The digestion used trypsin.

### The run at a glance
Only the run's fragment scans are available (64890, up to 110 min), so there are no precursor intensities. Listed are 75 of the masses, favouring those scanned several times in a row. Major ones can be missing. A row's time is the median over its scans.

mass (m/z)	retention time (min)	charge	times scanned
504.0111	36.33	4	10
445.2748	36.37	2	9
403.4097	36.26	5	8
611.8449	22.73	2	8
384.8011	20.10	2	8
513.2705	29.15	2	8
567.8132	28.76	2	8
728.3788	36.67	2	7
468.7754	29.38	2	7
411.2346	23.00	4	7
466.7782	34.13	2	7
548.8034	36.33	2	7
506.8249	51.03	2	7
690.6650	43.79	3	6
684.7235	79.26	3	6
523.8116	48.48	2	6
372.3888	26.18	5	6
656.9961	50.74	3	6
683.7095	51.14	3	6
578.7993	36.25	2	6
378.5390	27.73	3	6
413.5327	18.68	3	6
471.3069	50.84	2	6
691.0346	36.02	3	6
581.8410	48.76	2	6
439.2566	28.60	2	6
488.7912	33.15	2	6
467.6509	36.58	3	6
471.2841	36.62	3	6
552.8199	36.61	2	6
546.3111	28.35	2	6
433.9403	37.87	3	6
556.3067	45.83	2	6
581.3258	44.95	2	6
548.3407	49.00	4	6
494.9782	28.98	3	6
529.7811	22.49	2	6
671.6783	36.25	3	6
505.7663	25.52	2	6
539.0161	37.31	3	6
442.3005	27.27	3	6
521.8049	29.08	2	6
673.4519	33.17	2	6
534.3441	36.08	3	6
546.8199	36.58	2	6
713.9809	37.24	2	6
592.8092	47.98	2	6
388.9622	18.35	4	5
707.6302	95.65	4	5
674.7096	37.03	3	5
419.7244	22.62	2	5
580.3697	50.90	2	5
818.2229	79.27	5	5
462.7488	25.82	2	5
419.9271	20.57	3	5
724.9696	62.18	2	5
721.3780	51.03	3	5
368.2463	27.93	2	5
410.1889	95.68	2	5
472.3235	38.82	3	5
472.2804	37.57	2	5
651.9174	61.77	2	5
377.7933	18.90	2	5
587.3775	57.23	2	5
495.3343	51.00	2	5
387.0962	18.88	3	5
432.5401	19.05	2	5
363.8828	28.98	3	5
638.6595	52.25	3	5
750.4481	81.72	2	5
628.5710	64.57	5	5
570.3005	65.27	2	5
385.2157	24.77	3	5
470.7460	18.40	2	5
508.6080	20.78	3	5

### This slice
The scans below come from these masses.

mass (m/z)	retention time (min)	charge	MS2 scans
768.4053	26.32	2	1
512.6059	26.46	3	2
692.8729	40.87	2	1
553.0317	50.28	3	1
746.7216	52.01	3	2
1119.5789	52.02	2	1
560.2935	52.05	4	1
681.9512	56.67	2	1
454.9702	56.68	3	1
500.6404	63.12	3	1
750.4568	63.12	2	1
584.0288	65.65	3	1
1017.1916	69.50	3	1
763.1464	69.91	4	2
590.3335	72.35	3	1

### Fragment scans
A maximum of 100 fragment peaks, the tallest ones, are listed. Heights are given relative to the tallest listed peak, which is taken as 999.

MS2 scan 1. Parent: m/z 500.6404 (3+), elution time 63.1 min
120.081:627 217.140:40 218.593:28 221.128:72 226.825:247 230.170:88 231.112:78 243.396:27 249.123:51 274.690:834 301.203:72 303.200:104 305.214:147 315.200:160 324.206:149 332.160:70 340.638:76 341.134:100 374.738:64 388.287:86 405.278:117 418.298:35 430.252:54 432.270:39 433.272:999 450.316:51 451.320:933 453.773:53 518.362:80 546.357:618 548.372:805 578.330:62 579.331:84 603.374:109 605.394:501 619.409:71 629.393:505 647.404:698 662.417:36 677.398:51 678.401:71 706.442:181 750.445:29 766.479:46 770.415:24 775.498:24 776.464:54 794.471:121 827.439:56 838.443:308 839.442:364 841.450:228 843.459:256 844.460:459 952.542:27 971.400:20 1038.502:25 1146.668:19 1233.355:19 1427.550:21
Annotated peaks:
433.27  b(1)
451.32  y(1)
274.69  y(2)^2
548.37  y(2)
647.40  b(3)
120.08  immonium F
546.36  b(2)
629.39  b(3)-18
605.39  y(3)
706.44  y(4)
305.21  tag ion
794.47  b(4)
405.28  a(1)
303.20  y(3)^2
518.36  a(2)
231.11  int(TF-18)
221.13  int(TF-28)
619.41  a(3)
776.46  b(4)-18
249.12  int(TF)
766.48  a(4)
952.54  b(6)
First choice: (tmtpro)-QLTFTGPK(tmtpro) 99%

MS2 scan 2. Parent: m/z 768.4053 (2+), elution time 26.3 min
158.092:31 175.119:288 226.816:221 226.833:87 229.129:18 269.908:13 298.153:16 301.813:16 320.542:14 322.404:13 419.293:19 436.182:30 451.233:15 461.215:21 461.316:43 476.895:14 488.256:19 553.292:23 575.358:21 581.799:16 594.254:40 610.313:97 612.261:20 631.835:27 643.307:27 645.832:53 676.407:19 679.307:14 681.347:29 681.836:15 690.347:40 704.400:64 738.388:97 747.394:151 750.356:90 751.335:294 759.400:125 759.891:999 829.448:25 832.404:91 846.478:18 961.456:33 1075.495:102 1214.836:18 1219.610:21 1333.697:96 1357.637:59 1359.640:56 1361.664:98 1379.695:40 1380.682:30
Annotated peaks:
759.89  precursor-17^2
175.12  y(1)
759.40  precursor-18^2
1075.50  y(12)
610.31  b(10)^2
832.40  y(10)
704.40  b(3)
645.83  b(11)^2
461.32  b(1)
961.46  y(11)
158.09  y(1)-17
681.35  b(12)^2
829.45  b(5)-17
553.29  b(8)^2
575.36  b(2)
1219.61  b(10)
488.26  y(6)
676.41  a(3)
846.48  b(5)
229.13  y(2)-17
581.80  b(9)^2
First choice: (tmtpro)-RNEAAMAGGGAAR 99%

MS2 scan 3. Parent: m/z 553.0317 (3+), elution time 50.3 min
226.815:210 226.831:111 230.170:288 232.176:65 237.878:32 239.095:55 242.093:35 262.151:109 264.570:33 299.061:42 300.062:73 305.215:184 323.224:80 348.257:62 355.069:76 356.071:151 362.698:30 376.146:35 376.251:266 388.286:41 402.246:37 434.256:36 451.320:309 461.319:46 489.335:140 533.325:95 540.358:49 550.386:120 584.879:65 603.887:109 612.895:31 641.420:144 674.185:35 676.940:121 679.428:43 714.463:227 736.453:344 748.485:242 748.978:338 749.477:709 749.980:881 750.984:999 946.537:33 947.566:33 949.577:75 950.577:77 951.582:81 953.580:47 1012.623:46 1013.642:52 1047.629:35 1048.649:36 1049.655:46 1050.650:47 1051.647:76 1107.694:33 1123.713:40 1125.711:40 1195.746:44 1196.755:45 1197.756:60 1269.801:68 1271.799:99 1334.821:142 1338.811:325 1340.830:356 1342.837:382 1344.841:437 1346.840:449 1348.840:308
Annotated peaks:
736.45  y(4)
451.32  y(1)
376.25  b(1)
305.22  tag ion
641.42  y(6)^2
489.34  b(2)
550.39  y(2)
603.89  b(6)^2
584.88  y(5)^2
348.26  a(1)
461.32  b(3)^2
679.43  y(3)
1107.69  b(5)
First choice: (tmtpro)-ALK(tmtpro)GEVK(tmtpro) 98%

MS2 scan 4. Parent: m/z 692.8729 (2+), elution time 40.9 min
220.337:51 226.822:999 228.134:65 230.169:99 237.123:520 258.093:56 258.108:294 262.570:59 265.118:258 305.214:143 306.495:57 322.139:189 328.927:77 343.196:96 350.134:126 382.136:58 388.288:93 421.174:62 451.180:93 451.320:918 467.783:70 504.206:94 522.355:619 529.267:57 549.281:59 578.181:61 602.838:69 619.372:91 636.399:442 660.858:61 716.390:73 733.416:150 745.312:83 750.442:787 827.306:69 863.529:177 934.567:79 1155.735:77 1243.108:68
Annotated peaks:
451.32  y(1)
750.44  y(4)
522.36  y(2)
237.12  a(2)
636.40  y(3)
258.11  int(GEA)
265.12  b(2)
322.14  b(3)
863.53  y(5)
733.42  y(4)-17
305.21  tag ion
350.13  int(YGE)
504.21  b(5)-18
451.18  b(4)
619.37  y(3)-17
934.57  y(6)
467.78  y(6)^2
228.13  int(LN)
421.17  int(YGEA)
First choice: TYGEALNNAK(tmtpro) 99%

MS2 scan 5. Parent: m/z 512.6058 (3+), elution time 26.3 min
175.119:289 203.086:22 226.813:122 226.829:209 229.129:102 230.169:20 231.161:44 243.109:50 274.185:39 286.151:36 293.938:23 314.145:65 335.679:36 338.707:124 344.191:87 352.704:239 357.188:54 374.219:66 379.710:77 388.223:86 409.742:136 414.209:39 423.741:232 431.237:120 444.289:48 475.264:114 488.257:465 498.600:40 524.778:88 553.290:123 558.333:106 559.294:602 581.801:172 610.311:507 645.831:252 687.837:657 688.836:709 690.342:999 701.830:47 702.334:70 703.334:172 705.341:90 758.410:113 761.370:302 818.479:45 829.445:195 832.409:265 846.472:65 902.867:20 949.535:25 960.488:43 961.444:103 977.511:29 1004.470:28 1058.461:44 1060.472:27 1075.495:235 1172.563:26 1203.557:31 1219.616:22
Same neutral mass as scan 2, at another charge and at about the same time. Shared peaks include that scan's b(10), b(10)^2, b(11)^2, y(1), y(6), y(10), y(11) and y(12).
Annotated peaks:
559.29  y(7)
610.31  b(10)^2
488.26  y(6)
761.37  y(9)
175.12  y(1)
832.41  y(10)
645.83  b(11)^2
352.70  b(3)^2
1075.50  y(12)
423.74  b(5)^2
829.45  b(5)-17
581.80  b(9)^2
553.29  b(8)^2
431.24  y(5)
758.41  b(4)-17
558.33  b(2)-17
961.44  y(11)
229.13  y(2)-17
524.78  b(7)^2
344.19  b(3)-17^2
388.22  b(4)^2
379.71  b(4)-17^2
846.47  b(5)
357.19  y(4)-17
243.11  int(AGGG)
818.48  a(5)
1058.46  y(12)-17
231.16  b(1)^2
960.49  b(6)-17
414.21  y(5)-17
977.51  b(6)
1219.62  b(10)
203.09  int(AM)
First choice: (tmtpro)-RNEAAMAGGGAAR 99%

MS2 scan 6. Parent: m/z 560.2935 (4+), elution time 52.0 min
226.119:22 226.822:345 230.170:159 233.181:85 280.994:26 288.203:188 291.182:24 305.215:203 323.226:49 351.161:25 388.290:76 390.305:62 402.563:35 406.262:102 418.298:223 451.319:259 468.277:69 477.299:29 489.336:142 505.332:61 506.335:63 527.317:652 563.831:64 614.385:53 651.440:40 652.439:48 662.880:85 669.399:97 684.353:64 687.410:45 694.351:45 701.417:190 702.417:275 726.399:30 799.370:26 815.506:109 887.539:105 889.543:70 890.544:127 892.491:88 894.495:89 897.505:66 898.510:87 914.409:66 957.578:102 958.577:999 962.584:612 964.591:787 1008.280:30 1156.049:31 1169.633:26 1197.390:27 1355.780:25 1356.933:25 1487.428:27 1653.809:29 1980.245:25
Annotated peaks:
305.22  tag ion
288.20  y(2)
406.26  b(1)
662.88  y(8)^2
914.41  b(5)
563.83  y(6)^2
684.35  b(3)
694.35  y(5)
First choice: (tmtpro)-TYDDDPTK(tmtpro)YQDLR 90%

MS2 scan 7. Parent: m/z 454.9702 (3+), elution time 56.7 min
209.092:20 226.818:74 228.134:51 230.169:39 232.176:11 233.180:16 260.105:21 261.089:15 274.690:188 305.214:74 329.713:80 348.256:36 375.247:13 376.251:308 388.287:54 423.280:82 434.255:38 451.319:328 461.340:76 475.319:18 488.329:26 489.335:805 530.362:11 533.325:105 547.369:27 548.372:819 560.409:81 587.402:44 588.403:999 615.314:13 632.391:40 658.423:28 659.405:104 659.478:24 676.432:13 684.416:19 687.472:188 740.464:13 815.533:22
Annotated peaks:
588.40  b(3)
548.37  y(2)
489.34  b(2)
451.32  y(1)
376.25  b(1)
687.47  b(4)
274.69  y(2)^2
659.41  y(3)-17
560.41  a(3)
461.34  a(2)
305.21  tag ion
228.13  int(VQ)
348.26  a(1)
658.42  y(3)-18
659.48  a(4)
815.53  b(5)
676.43  y(3)
530.36  y(2)-18
First choice: (tmtpro)-AIVVQPK(tmtpro) 85%; or (tmtpro)-ALVVQPK(tmtpro) 10%

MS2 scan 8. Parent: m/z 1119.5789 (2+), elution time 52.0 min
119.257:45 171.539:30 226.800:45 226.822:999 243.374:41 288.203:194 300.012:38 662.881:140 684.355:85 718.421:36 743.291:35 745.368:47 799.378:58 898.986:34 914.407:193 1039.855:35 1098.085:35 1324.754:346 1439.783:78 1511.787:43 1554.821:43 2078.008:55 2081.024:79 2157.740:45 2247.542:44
The same neutral mass as scan 6, at another charge and at about the same time. Shared peaks include scan 6's b(3), b(5), y(2) and y(8)^2.
Annotated peaks:
1324.75  y(8)
288.20  y(2)
914.41  b(5)
662.88  y(8)^2
684.36  b(3)
1439.78  y(9)
799.38  b(4)
1554.82  y(10)
First choice: (tmtpro)-TYDDDPTK(tmtpro)YQDLR 90%

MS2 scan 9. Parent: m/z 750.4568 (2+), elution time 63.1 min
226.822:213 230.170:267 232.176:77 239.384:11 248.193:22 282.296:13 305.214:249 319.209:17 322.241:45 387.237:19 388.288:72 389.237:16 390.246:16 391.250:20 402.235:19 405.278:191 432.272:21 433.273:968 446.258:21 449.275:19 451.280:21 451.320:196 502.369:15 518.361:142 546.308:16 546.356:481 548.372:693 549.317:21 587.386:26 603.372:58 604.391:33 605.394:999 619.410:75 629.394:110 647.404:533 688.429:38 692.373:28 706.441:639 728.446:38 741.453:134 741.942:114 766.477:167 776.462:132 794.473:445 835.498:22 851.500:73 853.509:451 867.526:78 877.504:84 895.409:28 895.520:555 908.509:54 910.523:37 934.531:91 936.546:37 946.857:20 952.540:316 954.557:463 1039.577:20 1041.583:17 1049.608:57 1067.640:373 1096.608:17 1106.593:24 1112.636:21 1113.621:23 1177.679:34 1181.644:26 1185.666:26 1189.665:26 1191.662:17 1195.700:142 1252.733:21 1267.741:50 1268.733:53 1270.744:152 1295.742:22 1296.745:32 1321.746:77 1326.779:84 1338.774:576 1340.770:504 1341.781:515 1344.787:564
Same neutral mass as scan 1, in a different charge state and at about the same time. Shared peaks include that scan's b(2), b(3), b(4), b(6), y(1), y(2), y(3) and y(4).
Annotated peaks:
605.39  y(3)
433.27  b(1)
548.37  y(2)
706.44  y(4)
895.52  b(5)
647.40  b(3)
546.36  b(2)
954.56  y(6)
853.51  y(5)
794.47  b(4)
1067.64  y(7)
952.54  b(6)
305.21  tag ion
451.32  y(1)
405.28  a(1)
766.48  a(4)
518.36  a(2)
741.45  precursor-18^2
776.46  b(4)-18
741.94  precursor-17^2
629.39  b(3)-18
934.53  b(6)-18
877.50  b(5)-18
867.53  a(5)
619.41  a(3)
688.43  y(4)-18
936.55  y(6)-18
587.39  y(3)-18
835.50  y(5)-18
First choice: (tmtpro)-QLTFTGPK(tmtpro) 99%

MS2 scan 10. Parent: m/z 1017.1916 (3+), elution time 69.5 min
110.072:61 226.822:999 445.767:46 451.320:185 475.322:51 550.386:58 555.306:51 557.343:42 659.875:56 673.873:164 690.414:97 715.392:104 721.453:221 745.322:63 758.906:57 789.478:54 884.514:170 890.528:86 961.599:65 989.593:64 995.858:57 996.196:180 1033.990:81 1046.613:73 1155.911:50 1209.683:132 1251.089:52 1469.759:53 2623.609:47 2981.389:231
Annotated peaks:
721.45  y(4)
451.32  y(1)
996.20  precursor-64^3 M+1
884.51  y(5)
673.87  b(10)^2
1209.68  b(9)
690.41  b(4)
890.53  b(6)
1033.99  b(16)^2
1046.61  b(8)
961.60  a(7)
989.59  b(7)
110.07  immonium H
550.39  y(2)
995.86  precursor-64^3
789.48  b(5)
1469.76  y(10)
475.32  b(2)
First choice: (tmtpro)-GLTNVTVGYHM(ox)SPEMEVYGNVK(tmtpro) 85%; or (tmtpro)-GLTNVTVGYHMSPEM(ox)EVYGNVK(tmtpro) 10%

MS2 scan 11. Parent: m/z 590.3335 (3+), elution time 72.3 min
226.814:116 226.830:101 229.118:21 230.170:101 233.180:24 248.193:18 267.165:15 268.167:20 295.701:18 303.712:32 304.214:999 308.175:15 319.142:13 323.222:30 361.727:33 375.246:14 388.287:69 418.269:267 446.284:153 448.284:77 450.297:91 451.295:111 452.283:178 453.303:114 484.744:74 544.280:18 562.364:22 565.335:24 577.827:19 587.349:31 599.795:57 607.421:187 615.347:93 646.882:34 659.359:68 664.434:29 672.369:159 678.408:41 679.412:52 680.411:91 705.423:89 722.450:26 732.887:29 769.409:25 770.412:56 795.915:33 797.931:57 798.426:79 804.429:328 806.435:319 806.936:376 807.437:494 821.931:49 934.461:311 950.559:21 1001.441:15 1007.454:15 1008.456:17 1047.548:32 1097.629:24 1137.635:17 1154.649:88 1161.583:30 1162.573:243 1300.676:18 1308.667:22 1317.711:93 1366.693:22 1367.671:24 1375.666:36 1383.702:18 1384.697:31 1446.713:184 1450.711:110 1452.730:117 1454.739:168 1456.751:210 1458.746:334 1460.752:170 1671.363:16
Annotated peaks:
304.21  y(2)^2
934.46  b(5)
418.27  y(4)^2
1162.57  b(7)
607.42  y(2)
452.28  b(1)
672.37  b(3)
615.35  b(2)
1317.71  y(8)
705.42  y(3)-17
1154.65  y(7)
659.36  y(8)^2
361.73  y(3)^2
1047.55  b(6)
587.35  a(2)
722.45  y(3)
1097.63  y(6)
950.56  y(5)
577.83  y(7)^2
1300.68  y(8)-17
295.70  y(2)-17^2
First choice: (tmtpro)-FYGFDIDK(tmtpro)R 99%

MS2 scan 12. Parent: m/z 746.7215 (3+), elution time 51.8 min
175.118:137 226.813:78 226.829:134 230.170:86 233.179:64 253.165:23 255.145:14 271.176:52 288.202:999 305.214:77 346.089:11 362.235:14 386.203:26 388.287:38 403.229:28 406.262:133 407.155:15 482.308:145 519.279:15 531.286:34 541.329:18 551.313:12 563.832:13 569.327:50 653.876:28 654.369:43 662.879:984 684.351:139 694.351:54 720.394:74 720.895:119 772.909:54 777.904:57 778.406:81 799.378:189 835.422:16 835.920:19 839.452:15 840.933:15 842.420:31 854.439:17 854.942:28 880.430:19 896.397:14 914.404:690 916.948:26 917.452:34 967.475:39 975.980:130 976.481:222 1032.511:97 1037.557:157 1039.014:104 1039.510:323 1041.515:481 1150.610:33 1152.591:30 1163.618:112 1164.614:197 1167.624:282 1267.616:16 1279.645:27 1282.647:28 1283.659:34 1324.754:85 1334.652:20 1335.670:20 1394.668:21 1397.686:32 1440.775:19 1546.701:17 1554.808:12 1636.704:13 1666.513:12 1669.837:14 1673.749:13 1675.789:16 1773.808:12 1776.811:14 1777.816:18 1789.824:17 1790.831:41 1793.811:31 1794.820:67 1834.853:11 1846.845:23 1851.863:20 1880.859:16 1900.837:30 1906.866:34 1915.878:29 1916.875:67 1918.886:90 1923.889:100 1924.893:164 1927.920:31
Same neutral mass as scan 8, at another charge and at about the same time. Recurring here: scan 8's b(3), b(4), b(5), y(2), y(8), y(8)^2 and y(10).
Annotated peaks:
288.20  y(2)
662.88  y(8)^2
914.40  b(5)
976.48  b(11)^2 M+1
799.38  b(4)
1037.56  int(PTK(tmtpro)YQD)
684.35  b(3)
175.12  y(1)
406.26  b(1)
975.98  b(11)^2
720.90  y(9)^2 M+1
1032.51  b(12)^2
1324.75  y(8)
778.41  y(10)^2 M+1
305.21  tag ion
720.39  y(9)^2
777.90  y(10)^2
694.35  y(5)
772.91  b(8)^2
271.18  y(2)-17
569.33  b(2)
654.37  y(8)-17^2
967.48  b(11)-17^2
531.29  y(4)
917.45  y(12)^2 M+1
854.94  b(9)^2 M+1
653.88  y(8)-18^2
403.23  y(3)
386.20  y(3)-17
916.95  y(12)^2
835.92  y(11)^2 M+1
541.33  a(2)
854.44  b(9)^2
835.42  y(11)^2
839.45  int(K(tmtpro)YQD)
407.16  int(YQD)
896.40  b(5)-18
1669.84  y(11)
563.83  y(6)^2
551.31  b(2)-18
1554.81  y(10)
346.09  int(DDD)
First choice: (tmtpro)-TYDDDPTK(tmtpro)YQDLR 99%

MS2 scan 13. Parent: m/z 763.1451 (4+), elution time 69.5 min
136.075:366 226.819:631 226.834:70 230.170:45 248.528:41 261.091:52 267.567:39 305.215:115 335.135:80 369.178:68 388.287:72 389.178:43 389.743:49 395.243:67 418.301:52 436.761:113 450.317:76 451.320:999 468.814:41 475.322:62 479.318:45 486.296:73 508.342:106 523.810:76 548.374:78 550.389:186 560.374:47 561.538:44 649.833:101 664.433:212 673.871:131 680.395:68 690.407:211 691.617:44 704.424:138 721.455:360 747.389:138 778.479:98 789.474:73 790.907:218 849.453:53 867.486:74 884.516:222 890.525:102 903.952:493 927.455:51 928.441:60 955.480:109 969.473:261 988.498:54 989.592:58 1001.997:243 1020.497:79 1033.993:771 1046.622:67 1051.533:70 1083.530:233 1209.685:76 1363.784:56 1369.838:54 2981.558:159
Same neutral mass as scan 10, in a different charge state and at about the same time. The peaks in common include that scan's b(8), b(9), b(10)^2, b(16)^2, y(1), y(2), y(4) and y(5).
Annotated peaks:
451.32  y(1)
1033.99  b(16)^2
903.95  b(14)^2
136.08  immonium Y
721.46  y(4)
969.47  b(15)^2
1083.53  b(17)^2
884.52  y(5)
790.91  b(12)^2
664.43  y(3)
690.41  b(4)
550.39  y(2)
704.42  y(4)-17
747.39  b(11)^2
673.87  b(10)^2
305.22  tag ion
890.53  b(6)
335.14  int(YGN)
548.37  a(3)
1209.69  b(9)
867.49  y(5)-17
789.47  b(5)
1046.62  b(8)
475.32  b(2)
989.59  b(7)
261.09  int(EM)
First choice: (tmtpro)-GLTNVTVGYHM(ox)SPEMEVYGNVK(tmtpro) 99%

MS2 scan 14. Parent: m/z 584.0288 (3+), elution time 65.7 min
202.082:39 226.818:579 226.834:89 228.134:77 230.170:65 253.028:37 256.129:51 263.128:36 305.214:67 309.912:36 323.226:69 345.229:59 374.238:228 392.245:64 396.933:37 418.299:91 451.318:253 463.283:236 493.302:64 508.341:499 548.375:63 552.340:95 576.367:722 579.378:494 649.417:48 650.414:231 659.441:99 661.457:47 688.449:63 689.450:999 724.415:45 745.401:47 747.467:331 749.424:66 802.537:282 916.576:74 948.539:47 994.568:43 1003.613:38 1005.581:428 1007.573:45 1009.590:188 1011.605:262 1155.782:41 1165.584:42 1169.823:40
Annotated peaks:
689.45  b(4)
576.37  b(3)
508.34  y(2)
579.38  y(3)
747.47  y(5)
802.54  b(5)
451.32  y(1)
463.28  b(2)
650.41  y(4)
374.24  y(5)^2
228.13  int(LN)
916.58  b(6)
305.21  tag ion
392.25  b(1)
548.38  a(3)
256.13  int(SPA)
948.54  y(7)
661.46  a(4)
202.08  int(NS)
1003.61  b(7)
First choice: (tmtpro)-SALILNSPAAGK(tmtpro) 99%

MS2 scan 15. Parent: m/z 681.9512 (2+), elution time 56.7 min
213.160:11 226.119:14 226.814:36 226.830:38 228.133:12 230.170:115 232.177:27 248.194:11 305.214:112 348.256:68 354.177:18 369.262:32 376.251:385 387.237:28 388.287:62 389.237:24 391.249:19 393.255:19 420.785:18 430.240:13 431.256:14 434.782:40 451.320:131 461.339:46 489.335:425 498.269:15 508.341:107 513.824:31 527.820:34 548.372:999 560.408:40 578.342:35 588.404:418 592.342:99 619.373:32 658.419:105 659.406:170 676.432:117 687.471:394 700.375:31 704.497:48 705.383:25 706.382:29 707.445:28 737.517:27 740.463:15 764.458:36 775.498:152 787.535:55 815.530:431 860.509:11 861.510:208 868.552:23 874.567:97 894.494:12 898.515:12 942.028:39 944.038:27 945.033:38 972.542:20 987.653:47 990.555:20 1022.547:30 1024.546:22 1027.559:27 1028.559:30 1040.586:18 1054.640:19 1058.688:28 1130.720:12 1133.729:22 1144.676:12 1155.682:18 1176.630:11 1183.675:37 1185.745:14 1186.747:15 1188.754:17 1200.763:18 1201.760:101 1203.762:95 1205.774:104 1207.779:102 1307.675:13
The same neutral mass as scan 7, at another charge and at about the same time. Shared peaks include scan 7's b(1), b(2), b(3), b(4), b(5), y(1), y(2) and y(3).
Annotated peaks:
548.37  y(2)
815.53  b(5)
489.34  b(2)
588.40  b(3)
687.47  b(4)
376.25  b(1)
659.41  y(3)-17
775.50  y(4)
451.32  y(1)
676.43  y(3)
305.21  tag ion
658.42  y(3)-18
874.57  y(5)
348.26  a(1)
787.54  a(5)
987.65  y(6)
461.34  a(2)
560.41  a(3)
226.12  int(QP)
228.13  int(VQ)
213.16  int(IV)
First choice: (tmtpro)-AIVVQPK(tmtpro) 85%; or (tmtpro)-ALVVQPK(tmtpro) 10%
Likely also present: (tmtpro)-K(tmtpro)MWEPGAQGK(tmtpro) [z=3] - y(2) 508.34, y(5) 764.46, y(6) 861.51, b(2) 868.55, y(7) 990.56, b(3) 1054.64, y(8) 1176.63, b(4) 1183.68, y(9) 1307.68

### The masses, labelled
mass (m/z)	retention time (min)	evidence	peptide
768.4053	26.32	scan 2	(tmtpro)-RNEAAMAGGGAAR
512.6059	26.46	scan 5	(tmtpro)-RNEAAMAGGGAAR
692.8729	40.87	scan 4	TYGEALNNAK(tmtpro)
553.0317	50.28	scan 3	(tmtpro)-ALK(tmtpro)GEVK(tmtpro)
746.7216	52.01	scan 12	(tmtpro)-TYDDDPTK(tmtpro)YQDLR
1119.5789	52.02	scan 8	(tmtpro)-TYDDDPTK(tmtpro)YQDLR
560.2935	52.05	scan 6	(tmtpro)-TYDDDPTK(tmtpro)YQDLR
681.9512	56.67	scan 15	(tmtpro)-AIVVQPK(tmtpro)
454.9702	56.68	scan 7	(tmtpro)-AIVVQPK(tmtpro)
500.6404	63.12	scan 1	(tmtpro)-QLTFTGPK(tmtpro)
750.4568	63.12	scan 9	(tmtpro)-QLTFTGPK(tmtpro)
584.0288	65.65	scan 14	(tmtpro)-SALILNSPAAGK(tmtpro)
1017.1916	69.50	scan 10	(tmtpro)-GLTNVTVGYHM(ox)SPEMEVYGNVK(tmtpro) (site uncertain)
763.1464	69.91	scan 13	(tmtpro)-GLTNVTVGYHM(ox)SPEMEVYGNVK(tmtpro)
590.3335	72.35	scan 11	(tmtpro)-FYGFDIDK(tmtpro)R